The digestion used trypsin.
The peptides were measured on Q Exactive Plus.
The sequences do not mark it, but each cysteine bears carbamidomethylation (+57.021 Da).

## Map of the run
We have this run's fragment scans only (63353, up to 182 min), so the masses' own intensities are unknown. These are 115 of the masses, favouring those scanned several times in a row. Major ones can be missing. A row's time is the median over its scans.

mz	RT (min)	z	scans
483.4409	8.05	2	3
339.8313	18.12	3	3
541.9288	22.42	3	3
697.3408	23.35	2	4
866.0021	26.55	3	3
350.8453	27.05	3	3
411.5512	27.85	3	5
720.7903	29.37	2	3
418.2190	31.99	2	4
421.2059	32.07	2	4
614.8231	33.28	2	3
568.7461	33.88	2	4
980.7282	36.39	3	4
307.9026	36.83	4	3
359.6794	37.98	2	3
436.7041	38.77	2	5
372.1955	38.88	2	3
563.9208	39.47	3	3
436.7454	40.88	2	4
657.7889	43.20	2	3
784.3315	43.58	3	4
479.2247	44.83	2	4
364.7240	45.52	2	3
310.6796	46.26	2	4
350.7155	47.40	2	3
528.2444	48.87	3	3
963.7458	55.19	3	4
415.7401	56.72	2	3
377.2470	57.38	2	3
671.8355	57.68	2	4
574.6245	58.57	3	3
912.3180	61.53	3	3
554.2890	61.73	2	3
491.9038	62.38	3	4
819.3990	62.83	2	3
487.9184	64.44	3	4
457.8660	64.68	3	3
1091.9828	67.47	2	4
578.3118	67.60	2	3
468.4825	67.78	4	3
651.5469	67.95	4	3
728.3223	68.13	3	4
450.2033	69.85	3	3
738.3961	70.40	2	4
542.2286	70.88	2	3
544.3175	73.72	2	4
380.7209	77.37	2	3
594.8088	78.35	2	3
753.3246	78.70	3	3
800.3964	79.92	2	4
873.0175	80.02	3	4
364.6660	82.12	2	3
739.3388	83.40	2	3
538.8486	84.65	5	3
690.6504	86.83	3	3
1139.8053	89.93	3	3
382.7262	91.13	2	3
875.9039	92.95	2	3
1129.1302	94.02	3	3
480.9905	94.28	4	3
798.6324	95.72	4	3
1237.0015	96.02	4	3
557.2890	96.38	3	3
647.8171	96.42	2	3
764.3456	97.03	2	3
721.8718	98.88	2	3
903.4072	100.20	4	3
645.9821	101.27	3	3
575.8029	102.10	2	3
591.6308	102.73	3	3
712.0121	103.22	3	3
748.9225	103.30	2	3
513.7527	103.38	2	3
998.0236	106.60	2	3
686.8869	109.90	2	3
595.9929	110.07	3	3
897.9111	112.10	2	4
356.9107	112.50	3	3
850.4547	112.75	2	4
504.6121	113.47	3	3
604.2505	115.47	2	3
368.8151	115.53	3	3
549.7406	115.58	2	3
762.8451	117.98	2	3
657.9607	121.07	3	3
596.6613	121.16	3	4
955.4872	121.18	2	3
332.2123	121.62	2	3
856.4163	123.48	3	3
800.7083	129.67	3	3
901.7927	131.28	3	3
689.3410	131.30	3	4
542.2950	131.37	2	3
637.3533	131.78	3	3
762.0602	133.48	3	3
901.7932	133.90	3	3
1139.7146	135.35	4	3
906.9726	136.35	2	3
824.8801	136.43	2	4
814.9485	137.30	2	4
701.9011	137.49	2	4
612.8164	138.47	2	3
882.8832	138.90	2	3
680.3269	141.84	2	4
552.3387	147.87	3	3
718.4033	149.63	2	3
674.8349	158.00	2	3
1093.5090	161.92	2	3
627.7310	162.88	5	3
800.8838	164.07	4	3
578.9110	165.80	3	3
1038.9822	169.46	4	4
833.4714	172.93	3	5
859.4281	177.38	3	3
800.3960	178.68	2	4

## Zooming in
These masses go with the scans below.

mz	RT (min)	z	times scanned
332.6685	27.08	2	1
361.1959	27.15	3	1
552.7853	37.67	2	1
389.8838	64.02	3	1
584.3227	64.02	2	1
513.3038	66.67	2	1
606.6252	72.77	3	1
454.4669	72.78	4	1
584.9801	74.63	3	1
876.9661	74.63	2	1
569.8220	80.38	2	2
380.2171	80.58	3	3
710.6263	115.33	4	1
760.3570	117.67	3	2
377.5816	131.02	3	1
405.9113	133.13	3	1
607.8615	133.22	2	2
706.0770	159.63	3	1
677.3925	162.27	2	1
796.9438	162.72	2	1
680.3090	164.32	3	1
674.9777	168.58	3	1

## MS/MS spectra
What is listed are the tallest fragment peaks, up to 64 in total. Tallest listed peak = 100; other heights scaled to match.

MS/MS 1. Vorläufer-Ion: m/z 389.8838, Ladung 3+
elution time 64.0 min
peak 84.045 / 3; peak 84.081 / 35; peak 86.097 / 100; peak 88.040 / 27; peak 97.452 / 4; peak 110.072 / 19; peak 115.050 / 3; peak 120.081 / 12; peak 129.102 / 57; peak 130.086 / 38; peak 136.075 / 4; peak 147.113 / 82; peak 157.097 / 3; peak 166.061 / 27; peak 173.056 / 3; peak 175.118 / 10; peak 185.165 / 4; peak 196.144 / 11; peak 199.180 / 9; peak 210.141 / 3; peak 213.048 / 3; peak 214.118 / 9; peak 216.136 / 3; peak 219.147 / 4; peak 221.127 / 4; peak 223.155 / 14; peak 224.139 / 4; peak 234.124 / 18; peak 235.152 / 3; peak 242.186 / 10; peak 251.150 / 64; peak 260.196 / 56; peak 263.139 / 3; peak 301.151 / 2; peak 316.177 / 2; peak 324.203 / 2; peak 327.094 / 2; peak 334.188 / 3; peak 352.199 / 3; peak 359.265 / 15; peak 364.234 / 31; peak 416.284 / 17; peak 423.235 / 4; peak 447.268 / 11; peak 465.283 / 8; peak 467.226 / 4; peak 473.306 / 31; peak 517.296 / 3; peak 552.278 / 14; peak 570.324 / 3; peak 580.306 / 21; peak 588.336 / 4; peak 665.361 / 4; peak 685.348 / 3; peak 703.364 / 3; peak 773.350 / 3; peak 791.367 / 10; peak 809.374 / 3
Best hit: IHLTDDGGVIK (firm)
Annotation:
86.097	immonium L/I
147.113	y1
251.150	b2
129.102	y1-H2O
260.196	y2
130.086	y1-NH3
84.081	immonium K-NH3
364.234	b3
473.306	y5
88.040	immonium D
580.306	b5
110.072	immonium H
416.284	y4
359.265	y3
223.155	a2
447.268	b4-H2O
242.186	y2-H2O
791.367	b8-H2O
214.118	int. GGV
465.283	b4
588.336	y6
467.226	int. HLTD
224.139	b4-H2O++
570.324	y6-H2O
115.050	int. GG
685.348	y7-H2O
809.374	b8
173.056	int. DG
334.188	int. HLT-H2O
352.199	int. HLT
703.364	y7
157.097	int. GV

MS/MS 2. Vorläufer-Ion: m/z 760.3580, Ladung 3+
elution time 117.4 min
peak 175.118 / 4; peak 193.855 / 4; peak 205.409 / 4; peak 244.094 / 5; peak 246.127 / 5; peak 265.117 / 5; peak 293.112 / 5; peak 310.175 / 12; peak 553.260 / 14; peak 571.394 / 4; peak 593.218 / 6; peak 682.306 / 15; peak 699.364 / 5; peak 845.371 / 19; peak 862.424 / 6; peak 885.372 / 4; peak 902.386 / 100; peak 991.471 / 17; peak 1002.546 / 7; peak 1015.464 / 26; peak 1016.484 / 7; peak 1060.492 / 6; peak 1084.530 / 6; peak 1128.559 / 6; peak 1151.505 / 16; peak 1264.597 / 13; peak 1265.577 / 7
Best hit: LNDKLDYECLIGYENEYK (firm)
Annotation:
902.386	y7
1015.464	y8
845.371	y6
991.471	b8
1151.505	b9
682.306	y5
553.260	y4
1264.597	b10
310.175	y2
862.424	b7
1128.559	y9
244.094	int. EN
265.117	int. YE-CO
699.364	b6
293.112	int. YE
885.372	y7-NH3

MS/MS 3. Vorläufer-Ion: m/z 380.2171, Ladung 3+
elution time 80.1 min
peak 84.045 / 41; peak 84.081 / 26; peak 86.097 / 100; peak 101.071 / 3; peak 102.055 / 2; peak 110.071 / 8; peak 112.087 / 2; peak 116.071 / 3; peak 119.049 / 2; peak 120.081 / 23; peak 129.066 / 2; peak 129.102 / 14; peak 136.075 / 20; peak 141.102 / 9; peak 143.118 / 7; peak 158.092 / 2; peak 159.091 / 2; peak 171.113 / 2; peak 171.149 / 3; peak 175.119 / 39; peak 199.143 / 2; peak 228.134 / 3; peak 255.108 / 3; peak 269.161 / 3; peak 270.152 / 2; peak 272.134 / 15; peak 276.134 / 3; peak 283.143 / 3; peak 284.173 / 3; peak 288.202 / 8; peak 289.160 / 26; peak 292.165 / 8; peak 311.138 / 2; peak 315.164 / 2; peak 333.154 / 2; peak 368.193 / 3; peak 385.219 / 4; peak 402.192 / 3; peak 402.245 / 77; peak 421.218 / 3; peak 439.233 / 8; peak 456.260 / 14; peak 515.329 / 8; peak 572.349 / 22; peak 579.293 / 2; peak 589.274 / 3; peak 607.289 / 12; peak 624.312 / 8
Best hit: KYFQGLLNR (firm)
Annotation:
86.097	immonium L/I
402.245	y3
84.045	immonium Q-NH3
175.119	y1
289.160	y2
84.081	immonium K-NH3
120.081	immonium F
572.349	y5
136.075	immonium Y
272.134	y2-NH3
607.289	b5-NH3
624.312	b5
439.233	b3
292.165	b2
515.329	y4
143.118	int. GL-CO
385.219	y3-NH3
101.071	immonium Q
228.134	int. LN
276.134	int. FQ
421.218	b3-H2O
283.143	int. YF-CO
158.092	y1-NH3
333.154	int. FQG
112.087	immonium R-NH3
311.138	int. YF
171.113	int. GL

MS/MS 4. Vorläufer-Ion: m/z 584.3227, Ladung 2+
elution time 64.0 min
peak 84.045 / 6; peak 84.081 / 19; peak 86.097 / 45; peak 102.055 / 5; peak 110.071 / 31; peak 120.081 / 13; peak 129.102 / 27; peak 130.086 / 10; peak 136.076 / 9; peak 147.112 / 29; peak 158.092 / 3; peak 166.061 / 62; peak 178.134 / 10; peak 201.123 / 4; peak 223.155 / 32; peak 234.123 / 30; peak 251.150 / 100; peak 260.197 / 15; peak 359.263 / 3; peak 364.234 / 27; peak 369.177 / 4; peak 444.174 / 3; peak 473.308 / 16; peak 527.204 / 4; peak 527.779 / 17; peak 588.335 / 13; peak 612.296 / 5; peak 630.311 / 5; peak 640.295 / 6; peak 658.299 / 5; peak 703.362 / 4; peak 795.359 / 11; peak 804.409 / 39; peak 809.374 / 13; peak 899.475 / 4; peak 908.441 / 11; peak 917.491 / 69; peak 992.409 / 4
Same neutral mass as scan 1, in a different charge state and at about the same time. Shared peaks include that scan's b3, b8, y1, y2, y3, y5, y6 and y7.
Best hit: IHLTDDGGVIK (firm)
Annotation:
251.150	b2
917.491	y9
86.097	immonium L/I
804.409	y8
223.155	a2
110.071	immonium H
147.112	y1
364.234	b3
129.102	y1-H2O
84.081	immonium K-NH3
527.779	y10++
473.308	y5
260.197	y2
809.374	b8
588.335	y6
908.441	b9
130.086	y1-NH3
899.475	y9-H2O
703.362	y7
359.263	y3

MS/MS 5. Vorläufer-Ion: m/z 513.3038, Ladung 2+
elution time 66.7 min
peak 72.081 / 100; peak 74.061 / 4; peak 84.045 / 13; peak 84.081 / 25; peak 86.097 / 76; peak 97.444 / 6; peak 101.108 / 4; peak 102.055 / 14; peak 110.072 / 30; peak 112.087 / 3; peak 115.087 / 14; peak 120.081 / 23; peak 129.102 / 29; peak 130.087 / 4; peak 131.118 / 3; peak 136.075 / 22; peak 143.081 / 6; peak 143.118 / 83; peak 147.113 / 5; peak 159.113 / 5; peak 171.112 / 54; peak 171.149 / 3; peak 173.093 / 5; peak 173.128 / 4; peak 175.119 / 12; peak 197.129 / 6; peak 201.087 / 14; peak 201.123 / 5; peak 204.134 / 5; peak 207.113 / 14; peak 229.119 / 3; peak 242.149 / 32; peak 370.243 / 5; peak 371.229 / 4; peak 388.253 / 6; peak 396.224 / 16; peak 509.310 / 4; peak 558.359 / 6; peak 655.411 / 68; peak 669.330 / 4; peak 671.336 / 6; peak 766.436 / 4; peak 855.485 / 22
Best hit: AVAEPGIQLK (good)
Annotation:
72.081	immonium V
143.118	a2
86.097	immonium L/I
655.411	y6
171.112	b2
242.149	b3
129.102	y1-H2O
84.081	immonium K-NH3
855.485	y8
396.224	int. PGIQ
201.087	int. AE
102.055	immonium E
84.045	immonium E-H2O
558.359	y5
388.253	y3
370.243	y3-H2O
147.113	y1
173.093	int. AE-CO
509.310	int. PGIQL
130.087	y1-NH3
371.229	y3-NH3
766.436	y7-H2O
101.108	immonium K

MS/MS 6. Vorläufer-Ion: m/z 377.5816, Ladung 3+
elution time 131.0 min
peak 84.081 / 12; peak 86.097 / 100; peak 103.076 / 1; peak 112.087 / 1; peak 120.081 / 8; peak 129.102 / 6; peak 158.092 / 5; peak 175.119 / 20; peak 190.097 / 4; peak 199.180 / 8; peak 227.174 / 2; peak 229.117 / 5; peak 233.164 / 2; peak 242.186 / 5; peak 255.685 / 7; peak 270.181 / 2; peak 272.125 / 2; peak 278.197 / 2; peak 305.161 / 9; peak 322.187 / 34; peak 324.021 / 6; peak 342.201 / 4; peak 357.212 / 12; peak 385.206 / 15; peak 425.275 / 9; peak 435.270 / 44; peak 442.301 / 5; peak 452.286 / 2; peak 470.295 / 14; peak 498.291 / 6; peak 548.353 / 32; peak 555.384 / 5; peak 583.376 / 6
Best hit: LKDLILIFR (firm)
Annotation:
86.097	immonium L/I
435.270	y3
322.187	y2
548.353	y4
175.119	y1
470.295	b4
84.081	immonium K-NH3
357.212	b3
305.161	y2-NH3
120.081	immonium F
199.180	int. LI-CO
583.376	b5
158.092	y1-NH3
442.301	a4
555.384	a5
242.186	b2
229.117	int. DL
342.201	int. DLI
227.174	int. LI
452.286	b4-H2O
112.087	immonium R-NH3

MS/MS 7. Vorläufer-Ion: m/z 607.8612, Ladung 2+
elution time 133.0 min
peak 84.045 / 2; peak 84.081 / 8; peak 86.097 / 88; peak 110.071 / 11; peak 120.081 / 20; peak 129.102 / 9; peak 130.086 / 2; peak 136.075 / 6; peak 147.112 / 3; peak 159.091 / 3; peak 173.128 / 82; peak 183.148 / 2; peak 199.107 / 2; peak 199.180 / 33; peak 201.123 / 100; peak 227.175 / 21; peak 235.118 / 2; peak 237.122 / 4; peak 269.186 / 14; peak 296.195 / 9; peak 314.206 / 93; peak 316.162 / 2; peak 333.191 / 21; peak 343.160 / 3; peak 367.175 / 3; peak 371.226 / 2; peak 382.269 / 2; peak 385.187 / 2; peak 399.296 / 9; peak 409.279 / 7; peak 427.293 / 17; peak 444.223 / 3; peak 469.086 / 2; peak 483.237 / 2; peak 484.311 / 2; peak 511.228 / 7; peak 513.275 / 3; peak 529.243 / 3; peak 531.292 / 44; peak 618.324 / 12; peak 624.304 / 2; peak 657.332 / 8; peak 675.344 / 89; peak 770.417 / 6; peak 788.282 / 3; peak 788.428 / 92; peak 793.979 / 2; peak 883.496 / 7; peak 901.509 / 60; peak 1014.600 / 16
Best hit: SLLLIGSPTWK (firm)
Annotation:
201.123	b2
314.206	b3
788.428	y7
675.344	y6
86.097	immonium L/I
173.128	a2
901.509	y8
531.292	y4
199.180	int. LL-CO
227.175	int. LL
333.191	y2
427.293	b4
1014.600	y9
618.324	y5
129.102	y1-H2O
399.296	a4
296.195	b3-H2O
84.081	immonium K-NH3
657.332	y6-H2O
409.279	b4-H2O
883.496	y8-H2O
770.417	y7-H2O
343.160	int. GSPT
159.091	immonium W
513.275	y4-H2O
147.112	y1
367.175	int. PTW-H2O
130.086	y1-NH3
316.162	y2-NH3
371.226	int. LIGS
199.107	int. PT
385.187	int. PTW

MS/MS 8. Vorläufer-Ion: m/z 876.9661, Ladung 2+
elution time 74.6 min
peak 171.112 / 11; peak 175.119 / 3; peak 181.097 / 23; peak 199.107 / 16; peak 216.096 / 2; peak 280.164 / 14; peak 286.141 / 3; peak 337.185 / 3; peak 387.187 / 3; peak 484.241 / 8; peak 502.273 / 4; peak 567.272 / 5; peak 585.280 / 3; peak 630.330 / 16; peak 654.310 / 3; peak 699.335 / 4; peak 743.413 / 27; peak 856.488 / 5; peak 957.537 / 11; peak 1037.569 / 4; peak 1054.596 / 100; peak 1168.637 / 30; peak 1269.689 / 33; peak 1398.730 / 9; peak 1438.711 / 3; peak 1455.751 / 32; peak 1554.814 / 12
Best hit: PTVGETNPTIIQNNVR (firm)
Annotation:
1054.596	y9
1269.689	y11
1455.751	y13
1168.637	y10
743.413	y6
181.097	b2-H2O
630.330	y5
199.107	b2
280.164	b3-H2O
1554.814	y14
957.537	y8
171.112	a2
1398.730	y12
484.241	b5
856.488	y7
567.272	b6-H2O
502.273	y4
699.335	b7
1037.569	y9-NH3
1438.711	y13-NH3
387.187	int. TVGE
286.141	int. VGE
585.280	b6
175.119	y1
337.185	b4-H2O
216.096	int. TN

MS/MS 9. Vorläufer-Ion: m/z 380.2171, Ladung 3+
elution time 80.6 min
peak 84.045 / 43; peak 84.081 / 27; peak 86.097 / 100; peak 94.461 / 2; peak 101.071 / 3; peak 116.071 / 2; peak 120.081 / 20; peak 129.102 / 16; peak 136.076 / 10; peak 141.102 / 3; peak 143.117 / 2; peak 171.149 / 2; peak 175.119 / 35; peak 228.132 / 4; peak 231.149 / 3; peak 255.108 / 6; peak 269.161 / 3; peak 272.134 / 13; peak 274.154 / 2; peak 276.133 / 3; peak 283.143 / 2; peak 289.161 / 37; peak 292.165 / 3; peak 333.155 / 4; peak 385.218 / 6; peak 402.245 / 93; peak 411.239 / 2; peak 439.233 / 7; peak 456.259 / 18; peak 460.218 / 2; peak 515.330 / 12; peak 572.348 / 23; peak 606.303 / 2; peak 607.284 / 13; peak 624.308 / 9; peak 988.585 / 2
The same precursor as scan 3. Recurring here: scan 3's b2, b3, b5, y1, y2, y3, y4 and y5.
Best hit: KYFQGLLNR (firm)
Annotation:
86.097	immonium L/I
402.245	y3
84.045	immonium Q-NH3
289.161	y2
175.119	y1
84.081	immonium K-NH3
572.348	y5
120.081	immonium F
607.284	b5-NH3
272.134	y2-NH3
515.330	y4
136.076	immonium Y
624.308	b5
439.233	b3
385.218	y3-NH3
333.155	int. FQG
228.132	int. LN
292.165	b2
101.071	immonium Q
276.133	int. FQ
606.303	b5-H2O
411.239	a3
274.154	b2-H2O

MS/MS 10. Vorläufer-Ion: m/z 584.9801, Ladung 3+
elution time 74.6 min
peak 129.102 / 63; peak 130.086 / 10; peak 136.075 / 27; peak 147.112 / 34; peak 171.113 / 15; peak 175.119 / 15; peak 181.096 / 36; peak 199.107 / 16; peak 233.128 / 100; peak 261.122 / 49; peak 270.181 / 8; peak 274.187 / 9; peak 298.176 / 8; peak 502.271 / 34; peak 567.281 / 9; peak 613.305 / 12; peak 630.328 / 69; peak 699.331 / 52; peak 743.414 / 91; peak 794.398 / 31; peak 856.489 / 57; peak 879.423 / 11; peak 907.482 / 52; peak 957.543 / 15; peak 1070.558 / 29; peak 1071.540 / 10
Same neutral mass as scan 8, at another charge and at about the same time. Shared peaks include that scan's b2, b7, y1, y4, y5, y6, y7 and y8.
Best hit: PTVGETNPTIIQNNVR (firm)
Annotation:
743.414	y6
630.328	y5
856.489	y7
699.331	b7
181.096	b2-H2O
502.271	y4
199.107	b2
175.119	y1
171.113	a2
957.543	y8
613.305	y5-NH3
879.423	b9-H2O
567.281	b6-H2O
274.187	y2
298.176	b3
270.181	a3

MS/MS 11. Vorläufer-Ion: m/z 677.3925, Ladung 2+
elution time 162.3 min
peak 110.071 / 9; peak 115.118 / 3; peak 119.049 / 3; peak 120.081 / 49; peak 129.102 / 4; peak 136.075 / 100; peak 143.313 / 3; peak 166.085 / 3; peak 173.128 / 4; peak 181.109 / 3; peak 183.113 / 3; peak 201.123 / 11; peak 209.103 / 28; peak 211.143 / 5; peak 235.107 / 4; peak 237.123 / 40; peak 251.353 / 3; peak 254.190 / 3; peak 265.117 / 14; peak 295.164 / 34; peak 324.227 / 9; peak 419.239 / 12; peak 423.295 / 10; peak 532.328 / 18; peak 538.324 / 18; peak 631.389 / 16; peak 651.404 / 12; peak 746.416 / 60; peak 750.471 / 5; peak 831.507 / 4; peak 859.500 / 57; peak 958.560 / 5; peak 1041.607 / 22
Best hit: AHPLLVDIVTYL (firm)
Annotation:
136.075	immonium Y
746.416	b7
859.500	b8
237.123	int. TY-CO
295.164	y2
209.103	b2
1041.607	b10-H2O
532.328	b5
538.324	int. PLLVD
631.389	b6
265.117	int. TY
419.239	b4
651.404	int. PLLVDI
201.123	int. VT
423.295	int. PLLV
324.227	int. PLL
110.071	immonium H
958.560	b9
211.143	int. PL
831.507	a8
173.128	int. VT-CO
183.113	int. VT-H2O
181.109	a2

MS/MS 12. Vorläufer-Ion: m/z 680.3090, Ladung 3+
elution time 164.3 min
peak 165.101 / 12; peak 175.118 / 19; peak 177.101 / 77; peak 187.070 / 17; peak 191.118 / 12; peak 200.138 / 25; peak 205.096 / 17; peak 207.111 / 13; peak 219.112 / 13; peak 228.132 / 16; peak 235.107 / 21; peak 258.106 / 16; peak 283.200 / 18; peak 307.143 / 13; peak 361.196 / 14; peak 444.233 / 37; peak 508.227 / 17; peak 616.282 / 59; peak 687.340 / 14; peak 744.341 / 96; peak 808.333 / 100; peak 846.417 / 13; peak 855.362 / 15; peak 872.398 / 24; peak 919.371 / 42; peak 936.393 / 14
Best hit: GFFSFIGEAFQGAGDM[+15.9949]WR (good); or GFFSFIGEAFQGAGDMW[+15.9949]R (speculative)
Annotation for the leading candidate:
808.333	y7
744.341	y7-CH4SO
177.101	a2
616.282	y5-CH4SO
919.371	y8-NH3
444.233	y3-CH4SO
872.398	y8-CH4SO
235.107	int. FS
175.118	y1
205.096	b2
508.227	y3
187.070	int. GE
258.106	int. GEA
361.196	y2
936.393	y8
219.112	int. AF
207.111	int. FS-CO
191.118	int. AF-CO

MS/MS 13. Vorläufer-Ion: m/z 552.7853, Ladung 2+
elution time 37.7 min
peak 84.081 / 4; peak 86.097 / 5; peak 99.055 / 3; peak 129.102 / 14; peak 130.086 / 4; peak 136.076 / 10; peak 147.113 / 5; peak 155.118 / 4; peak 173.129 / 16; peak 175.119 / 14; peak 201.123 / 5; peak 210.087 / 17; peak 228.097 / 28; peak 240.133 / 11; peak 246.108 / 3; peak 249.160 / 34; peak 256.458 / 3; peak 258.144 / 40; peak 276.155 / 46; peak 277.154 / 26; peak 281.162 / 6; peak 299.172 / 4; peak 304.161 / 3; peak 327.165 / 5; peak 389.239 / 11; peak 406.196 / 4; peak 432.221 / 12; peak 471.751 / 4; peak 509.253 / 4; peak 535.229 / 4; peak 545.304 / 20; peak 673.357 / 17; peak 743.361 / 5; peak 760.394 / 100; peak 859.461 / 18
Best hit: GSTVSQLQER (firm)
Annotation:
760.394	y6
228.097	b3-H2O
545.304	y4
859.461	y7
673.357	b7
173.129	int. TV-CO
175.119	y1
432.221	y3
201.123	int. TV
327.165	b4-H2O
86.097	immonium L/I
743.361	y6-NH3
471.751	y8-H2O++
246.108	b3
304.161	y2

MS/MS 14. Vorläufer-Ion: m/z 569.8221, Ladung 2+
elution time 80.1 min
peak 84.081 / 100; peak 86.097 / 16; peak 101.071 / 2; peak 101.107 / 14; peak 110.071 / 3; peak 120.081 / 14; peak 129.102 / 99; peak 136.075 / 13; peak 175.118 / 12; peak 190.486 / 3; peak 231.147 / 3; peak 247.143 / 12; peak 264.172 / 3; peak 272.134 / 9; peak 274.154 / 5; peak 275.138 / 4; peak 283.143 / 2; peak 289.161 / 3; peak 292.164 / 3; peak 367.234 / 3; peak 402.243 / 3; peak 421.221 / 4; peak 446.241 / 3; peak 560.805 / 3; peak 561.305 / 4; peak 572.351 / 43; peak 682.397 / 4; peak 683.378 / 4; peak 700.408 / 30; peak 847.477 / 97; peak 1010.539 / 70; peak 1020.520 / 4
Same neutral mass as scan 3, at another charge and at about the same time. Shared peaks include scan 3's b2, y1, y2, y3 and y5.
Best hit: KYFQGLLNR (firm)
Annotation:
84.081	immonium K-NH3
847.477	y7
1010.539	y8
572.351	y5
700.408	y6
86.097	immonium L/I
120.081	immonium F
101.107	a1
136.075	immonium Y
175.118	y1
272.134	y2-NH3
274.154	b2-H2O
275.138	b2-NH3
561.305	precursor-NH3++
683.378	y6-NH3
421.221	b3-H2O
264.172	a2
292.164	b2
289.161	y2
402.243	y3
446.241	int. FQGL
101.071	immonium Q

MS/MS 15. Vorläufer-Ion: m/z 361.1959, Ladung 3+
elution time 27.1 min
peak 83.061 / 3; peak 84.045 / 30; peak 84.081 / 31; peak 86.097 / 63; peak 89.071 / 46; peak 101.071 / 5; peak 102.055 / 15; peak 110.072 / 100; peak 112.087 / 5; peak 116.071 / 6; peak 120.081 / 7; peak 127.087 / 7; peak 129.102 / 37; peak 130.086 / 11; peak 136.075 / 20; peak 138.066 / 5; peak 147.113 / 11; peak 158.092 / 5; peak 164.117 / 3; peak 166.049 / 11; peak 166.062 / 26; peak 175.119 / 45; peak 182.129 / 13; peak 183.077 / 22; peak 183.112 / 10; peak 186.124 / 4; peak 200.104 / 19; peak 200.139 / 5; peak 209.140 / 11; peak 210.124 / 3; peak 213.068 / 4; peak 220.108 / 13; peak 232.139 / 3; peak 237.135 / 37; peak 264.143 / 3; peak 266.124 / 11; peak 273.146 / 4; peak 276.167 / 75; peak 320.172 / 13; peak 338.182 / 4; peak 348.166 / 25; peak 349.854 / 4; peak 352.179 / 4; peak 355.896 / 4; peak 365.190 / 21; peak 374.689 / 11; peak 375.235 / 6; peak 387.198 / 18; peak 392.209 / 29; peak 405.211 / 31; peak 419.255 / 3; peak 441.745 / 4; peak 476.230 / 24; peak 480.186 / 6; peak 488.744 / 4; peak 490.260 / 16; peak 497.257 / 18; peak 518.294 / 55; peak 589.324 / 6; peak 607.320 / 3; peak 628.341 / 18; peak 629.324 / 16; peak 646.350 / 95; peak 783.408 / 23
Best hit: AQVHQLETR (firm)
Annotation:
110.072	immonium H
646.350	y5
276.167	y2
86.097	immonium L/I
518.294	y4
175.119	y1
237.135	int. VH
405.211	y3
84.045	immonium E-H2O
392.209	y6++
783.408	y6
183.077	b2-NH3
365.190	int. QVH
200.104	b2
628.341	y5-H2O
387.198	y3-H2O
497.257	y8-NH3++
629.324	y5-NH3
102.055	immonium E
266.124	int. HQ
209.140	int. VH-CO
158.092	y1-NH3
101.071	immonium Q
112.087	immonium R-NH3
441.745	y7++

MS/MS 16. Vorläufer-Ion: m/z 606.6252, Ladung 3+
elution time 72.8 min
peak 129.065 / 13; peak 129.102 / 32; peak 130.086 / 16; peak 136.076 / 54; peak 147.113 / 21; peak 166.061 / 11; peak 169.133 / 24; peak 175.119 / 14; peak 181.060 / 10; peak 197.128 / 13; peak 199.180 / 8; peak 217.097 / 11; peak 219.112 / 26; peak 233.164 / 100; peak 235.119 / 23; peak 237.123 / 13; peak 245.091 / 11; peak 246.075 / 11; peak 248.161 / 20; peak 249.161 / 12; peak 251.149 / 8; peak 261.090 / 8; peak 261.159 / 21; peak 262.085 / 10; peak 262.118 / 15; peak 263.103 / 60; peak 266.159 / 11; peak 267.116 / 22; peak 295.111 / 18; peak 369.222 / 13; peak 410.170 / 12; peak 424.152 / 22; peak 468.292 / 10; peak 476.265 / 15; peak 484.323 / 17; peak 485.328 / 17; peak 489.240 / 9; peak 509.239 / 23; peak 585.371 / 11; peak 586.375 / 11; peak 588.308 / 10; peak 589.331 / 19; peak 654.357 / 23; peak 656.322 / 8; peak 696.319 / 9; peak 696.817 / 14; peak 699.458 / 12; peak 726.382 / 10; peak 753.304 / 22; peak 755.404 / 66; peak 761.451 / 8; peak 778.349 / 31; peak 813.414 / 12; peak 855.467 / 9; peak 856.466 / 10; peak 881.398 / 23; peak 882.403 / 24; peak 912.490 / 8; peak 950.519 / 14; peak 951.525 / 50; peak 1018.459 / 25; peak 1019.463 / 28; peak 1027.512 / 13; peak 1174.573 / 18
Best hit: FLYMEIHKEDTCTK picked at isotope +3 (firm)
Annotation:
233.164	a2
136.076	immonium Y
129.102	y1-H2O
1019.463	y8 M+1
1018.459	y8
882.403	y7 M+1
509.239	y4
881.398	y7
424.152	int. YME
753.304	y6
261.159	b2
147.113	y1
248.161	y2
130.086	y1-NH3
696.817	y11++ M+1
696.319	y11++

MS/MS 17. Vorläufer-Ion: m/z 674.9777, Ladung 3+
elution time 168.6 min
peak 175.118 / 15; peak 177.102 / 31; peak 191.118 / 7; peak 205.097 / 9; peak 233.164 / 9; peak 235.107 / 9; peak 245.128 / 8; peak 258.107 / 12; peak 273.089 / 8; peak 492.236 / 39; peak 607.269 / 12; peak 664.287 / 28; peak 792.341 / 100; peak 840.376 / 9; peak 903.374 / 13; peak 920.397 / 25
Against scan 12, this peptide measures about 15.99 Da lighter. Recurring here: scan 12's b2 and y1. Shifted by that mass: that scan's y3 to 492.236, y7 to 792.341, y8 to 920.397.
Best hit: GFFSFIGEAFQGAGDMWR (good)
Annotation:
792.341	y7
492.236	y3
177.102	a2
664.287	y5
920.397	y8
175.118	y1
903.374	y8-NH3
607.269	y4
258.107	int. GEA
235.107	int. FS
205.097	b2

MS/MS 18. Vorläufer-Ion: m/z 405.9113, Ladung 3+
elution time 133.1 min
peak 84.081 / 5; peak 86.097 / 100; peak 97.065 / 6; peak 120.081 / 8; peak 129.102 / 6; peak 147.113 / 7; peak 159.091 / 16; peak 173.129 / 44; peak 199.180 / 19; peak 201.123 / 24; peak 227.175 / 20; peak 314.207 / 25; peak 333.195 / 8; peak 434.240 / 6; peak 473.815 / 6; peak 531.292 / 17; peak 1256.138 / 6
Best hit: SLLLIGSPTWK picked at isotope +1 (firm)
Annotation:
86.097	immonium L/I
173.129	a2
314.207	b3
201.123	b2
227.175	int. LL
199.180	int. LL-CO
531.292	y4
159.091	immonium W
333.195	y2
147.113	y1
434.240	y3
129.102	y1-H2O
84.081	immonium K-NH3

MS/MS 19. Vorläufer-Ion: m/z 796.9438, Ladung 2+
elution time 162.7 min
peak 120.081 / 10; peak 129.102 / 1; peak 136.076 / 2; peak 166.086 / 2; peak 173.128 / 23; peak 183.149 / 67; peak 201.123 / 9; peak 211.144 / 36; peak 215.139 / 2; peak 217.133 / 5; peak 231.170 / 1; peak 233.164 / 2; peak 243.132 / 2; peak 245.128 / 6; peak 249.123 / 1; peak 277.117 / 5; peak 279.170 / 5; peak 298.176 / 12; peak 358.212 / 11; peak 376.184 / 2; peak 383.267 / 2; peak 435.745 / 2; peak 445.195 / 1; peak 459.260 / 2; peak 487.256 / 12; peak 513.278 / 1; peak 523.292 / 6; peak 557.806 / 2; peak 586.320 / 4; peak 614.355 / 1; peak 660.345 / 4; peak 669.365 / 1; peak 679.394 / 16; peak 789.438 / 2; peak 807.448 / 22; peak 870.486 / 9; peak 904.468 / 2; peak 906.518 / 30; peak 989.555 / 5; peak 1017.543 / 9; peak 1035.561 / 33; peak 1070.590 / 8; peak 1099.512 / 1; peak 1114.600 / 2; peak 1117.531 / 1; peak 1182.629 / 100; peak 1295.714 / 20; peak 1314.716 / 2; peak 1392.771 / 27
Best hit: SLPIFEVQRPFLF (firm)
Annotation:
1182.629	y9
183.149	int. LP-CO
211.144	int. LP
1035.561	y8
906.518	y7
1392.771	y11
173.128	a2
807.448	y6
1295.714	y10
679.394	y5
487.256	int. PIFE
298.176	b3
358.212	int. PIF
120.081	immonium F
1017.543	y8-H2O
201.123	b2
1070.590	b9
523.292	y4
245.128	int. PF
217.133	int. PF-CO
277.117	int. FE
279.170	y2
586.320	int. PIFEV
166.086	y1
376.184	int. FEV
1314.716	b11
669.365	b6-H2O
513.278	int. EVQR
249.123	int. FE-CO

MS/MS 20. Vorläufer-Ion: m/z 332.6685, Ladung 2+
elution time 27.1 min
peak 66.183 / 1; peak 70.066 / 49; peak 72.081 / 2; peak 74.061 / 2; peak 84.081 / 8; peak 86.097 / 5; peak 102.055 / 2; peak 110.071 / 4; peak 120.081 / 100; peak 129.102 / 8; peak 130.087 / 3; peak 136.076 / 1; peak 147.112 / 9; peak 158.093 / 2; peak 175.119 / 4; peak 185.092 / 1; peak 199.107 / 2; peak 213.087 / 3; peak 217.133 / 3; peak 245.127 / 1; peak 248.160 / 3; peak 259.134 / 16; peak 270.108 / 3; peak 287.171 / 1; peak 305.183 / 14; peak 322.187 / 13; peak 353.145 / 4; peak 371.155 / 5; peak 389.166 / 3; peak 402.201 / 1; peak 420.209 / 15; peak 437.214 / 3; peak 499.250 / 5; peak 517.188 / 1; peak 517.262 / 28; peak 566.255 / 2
Best hit: none found

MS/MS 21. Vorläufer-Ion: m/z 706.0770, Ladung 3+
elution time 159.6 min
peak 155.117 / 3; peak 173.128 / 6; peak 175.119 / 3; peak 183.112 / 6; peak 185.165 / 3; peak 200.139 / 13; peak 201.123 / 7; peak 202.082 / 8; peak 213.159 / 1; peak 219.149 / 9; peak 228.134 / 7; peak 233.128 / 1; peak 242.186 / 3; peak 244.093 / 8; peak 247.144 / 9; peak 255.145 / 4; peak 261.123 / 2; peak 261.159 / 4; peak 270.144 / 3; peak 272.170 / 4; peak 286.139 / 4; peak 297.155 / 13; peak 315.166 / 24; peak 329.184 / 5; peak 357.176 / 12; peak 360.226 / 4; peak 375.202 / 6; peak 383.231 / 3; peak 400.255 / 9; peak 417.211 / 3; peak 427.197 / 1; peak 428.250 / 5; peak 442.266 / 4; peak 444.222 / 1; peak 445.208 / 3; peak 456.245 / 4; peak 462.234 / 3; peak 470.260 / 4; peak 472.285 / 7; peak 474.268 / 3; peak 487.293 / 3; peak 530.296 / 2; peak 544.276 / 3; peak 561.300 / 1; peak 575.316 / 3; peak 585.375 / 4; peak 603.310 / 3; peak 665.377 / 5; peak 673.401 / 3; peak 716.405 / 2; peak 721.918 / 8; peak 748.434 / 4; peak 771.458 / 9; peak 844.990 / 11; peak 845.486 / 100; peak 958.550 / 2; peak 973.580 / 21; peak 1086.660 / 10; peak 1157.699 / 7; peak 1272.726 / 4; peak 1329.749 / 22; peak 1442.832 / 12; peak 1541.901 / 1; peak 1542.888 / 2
Best hit: LSNIFVIGDALKPYISLPR (firm)
Annotation:
845.486	y7
315.166	b3
1329.749	y12
973.580	y8
297.155	b3-H2O
1442.832	y13
357.176	int. IGDA
844.990	y15++
1086.660	y9
219.149	int. FV-CO
247.144	int. FV
771.458	y14++
400.255	a4
721.918	y13++
244.093	int. GDA
202.082	int. SN
1157.699	y10
472.285	y4
201.123	b2
228.134	y4-NH3++
375.202	int. NIF
173.128	a2
183.112	b2-H2O
665.377	y12++
428.250	b4
272.170	y2
261.159	int. IF
585.375	y5
1272.726	y11
255.145	y2-NH3
748.434	y6
360.226	int. IFV
286.139	int. IGD
575.316	b5
462.234	int. SNIF
242.186	int. LK
474.268	int. NIFV
487.293	y8++
185.165	int. VI-CO
175.119	y1
261.123	int. PY
958.550	y17++
213.159	int. VI
233.128	int. PY-CO
1541.901	y14

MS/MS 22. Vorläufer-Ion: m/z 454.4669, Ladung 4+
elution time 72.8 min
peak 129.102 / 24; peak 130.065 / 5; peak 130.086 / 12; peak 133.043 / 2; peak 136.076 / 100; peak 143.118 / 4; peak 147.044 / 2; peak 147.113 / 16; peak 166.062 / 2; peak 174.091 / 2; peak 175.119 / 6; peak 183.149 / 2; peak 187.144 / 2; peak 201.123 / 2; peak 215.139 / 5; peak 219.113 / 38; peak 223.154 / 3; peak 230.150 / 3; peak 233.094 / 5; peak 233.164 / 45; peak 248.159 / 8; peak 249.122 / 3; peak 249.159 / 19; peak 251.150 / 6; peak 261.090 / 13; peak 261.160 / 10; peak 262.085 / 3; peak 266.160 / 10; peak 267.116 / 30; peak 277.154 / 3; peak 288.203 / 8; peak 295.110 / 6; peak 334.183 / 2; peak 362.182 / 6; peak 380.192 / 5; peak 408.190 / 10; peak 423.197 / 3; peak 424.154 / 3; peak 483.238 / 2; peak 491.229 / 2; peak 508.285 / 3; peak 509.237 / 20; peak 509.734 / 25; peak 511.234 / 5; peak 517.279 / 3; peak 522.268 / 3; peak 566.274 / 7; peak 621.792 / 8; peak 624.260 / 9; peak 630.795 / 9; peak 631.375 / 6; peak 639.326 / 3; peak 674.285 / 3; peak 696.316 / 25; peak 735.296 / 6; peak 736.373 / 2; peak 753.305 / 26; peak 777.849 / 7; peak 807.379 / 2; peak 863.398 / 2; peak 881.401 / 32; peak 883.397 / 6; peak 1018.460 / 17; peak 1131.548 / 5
Best hit: FLYMEIHKEDTCTK (firm)
Annotation:
136.076	immonium Y
233.164	a2
881.401	y7
267.116	int. YM-CO
753.305	y6
696.316	y11++
509.734	y8++
129.102	y1-H2O
509.237	y4
249.159	int. LY-CO
1018.460	y8
147.113	y1
261.090	int. ME
130.086	y1-NH3
408.190	y3
261.160	b2
266.160	int. HK
624.260	y5
630.795	y10++
248.159	y2
621.792	y10-H2O++
566.274	y9++
777.849	y12++
362.182	int. EIH-H2O
251.150	int. IH
735.296	y6-H2O
295.110	int. YM
511.234	int. MEIH
380.192	int. EIH
233.094	int. ME-CO
1131.548	y9
424.154	int. YME
230.150	y2-H2O
508.285	int. EIHK
277.154	int. LY
223.154	int. IH-CO
262.085	int. TC
863.398	y7-H2O
491.229	y4-H2O
133.043	immonium C(cam)

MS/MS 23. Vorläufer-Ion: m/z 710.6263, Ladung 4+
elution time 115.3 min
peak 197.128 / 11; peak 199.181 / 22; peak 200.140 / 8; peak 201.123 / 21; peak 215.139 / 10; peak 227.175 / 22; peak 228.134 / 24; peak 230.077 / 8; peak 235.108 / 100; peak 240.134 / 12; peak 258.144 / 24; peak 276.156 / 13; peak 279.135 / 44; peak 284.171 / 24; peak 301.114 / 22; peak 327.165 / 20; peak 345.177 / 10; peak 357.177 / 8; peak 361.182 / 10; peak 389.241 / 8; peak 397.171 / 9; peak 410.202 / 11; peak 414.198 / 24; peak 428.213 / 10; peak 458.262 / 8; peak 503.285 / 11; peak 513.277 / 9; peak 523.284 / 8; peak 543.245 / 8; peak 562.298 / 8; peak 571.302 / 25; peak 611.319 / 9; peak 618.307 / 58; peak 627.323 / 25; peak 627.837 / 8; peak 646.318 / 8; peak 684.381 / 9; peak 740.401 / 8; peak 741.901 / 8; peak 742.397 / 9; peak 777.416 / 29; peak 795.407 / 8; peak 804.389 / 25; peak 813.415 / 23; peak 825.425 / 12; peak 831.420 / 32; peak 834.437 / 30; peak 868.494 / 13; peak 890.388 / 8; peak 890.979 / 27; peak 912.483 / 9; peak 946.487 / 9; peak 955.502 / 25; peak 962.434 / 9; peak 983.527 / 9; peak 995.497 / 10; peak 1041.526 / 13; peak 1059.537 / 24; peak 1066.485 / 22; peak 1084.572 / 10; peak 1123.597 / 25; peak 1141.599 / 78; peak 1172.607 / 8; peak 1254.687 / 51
Best hit: LSGSLTSQGVELNADILGTDKINTGAHK (firm)
Annotation:
1141.599	y11
1254.687	y12
831.420	b9
834.437	y16++
777.416	y15++
890.979	y17++
627.323	y6
955.502	y18++
571.302	y11++
1123.597	y11-H2O
284.171	y2
228.134	int. LN
1059.537	b11
414.198	int. QGVE
258.144	b3
813.415	b9-H2O
301.114	int. NAD
227.175	int. IL
199.181	int. IL-CO
201.123	b2
327.165	b4-H2O
1041.526	b11-H2O
868.494	y8
825.425	y16-H2O++
240.134	b3-H2O
197.128	int. LT-H2O
215.139	int. LT
1084.572	y10
428.213	int. ELNA
345.177	b4
912.483	b10-H2O
742.397	y14++ M+1
946.487	y18-H2O++
513.277	y5
684.381	y13++
983.527	y9
741.901	y14++
740.401	y7
458.262	b5
357.177	int. ELN
562.298	y11-H2O++
627.837	y12++
1172.607	b12
200.140	int. LN-CO

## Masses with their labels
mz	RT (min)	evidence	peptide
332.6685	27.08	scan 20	unassigned
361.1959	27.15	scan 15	AQVHQLETR
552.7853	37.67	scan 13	GSTVSQLQER
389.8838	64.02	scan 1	IHLTDDGGVIK
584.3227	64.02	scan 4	IHLTDDGGVIK
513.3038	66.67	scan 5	AVAEPGIQLK
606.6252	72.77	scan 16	FLYMEIHKEDTCTK picked at isotope +3
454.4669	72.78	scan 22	FLYMEIHKEDTCTK
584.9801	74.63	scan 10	PTVGETNPTIIQNNVR
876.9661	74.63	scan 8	PTVGETNPTIIQNNVR
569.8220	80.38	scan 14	KYFQGLLNR
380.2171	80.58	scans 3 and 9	KYFQGLLNR
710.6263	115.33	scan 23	LSGSLTSQGVELNADILGTDKINTGAHK
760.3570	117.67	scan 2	LNDKLDYECLIGYENEYK
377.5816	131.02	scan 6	LKDLILIFR
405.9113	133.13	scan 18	SLLLIGSPTWK picked at isotope +1
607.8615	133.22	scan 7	SLLLIGSPTWK
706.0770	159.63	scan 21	LSNIFVIGDALKPYISLPR
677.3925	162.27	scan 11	AHPLLVDIVTYL
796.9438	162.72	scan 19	SLPIFEVQRPFLF
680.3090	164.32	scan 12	GFFSFIGEAFQGAGDM[+15.9949]WR (site uncertain)
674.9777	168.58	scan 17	GFFSFIGEAFQGAGDMWR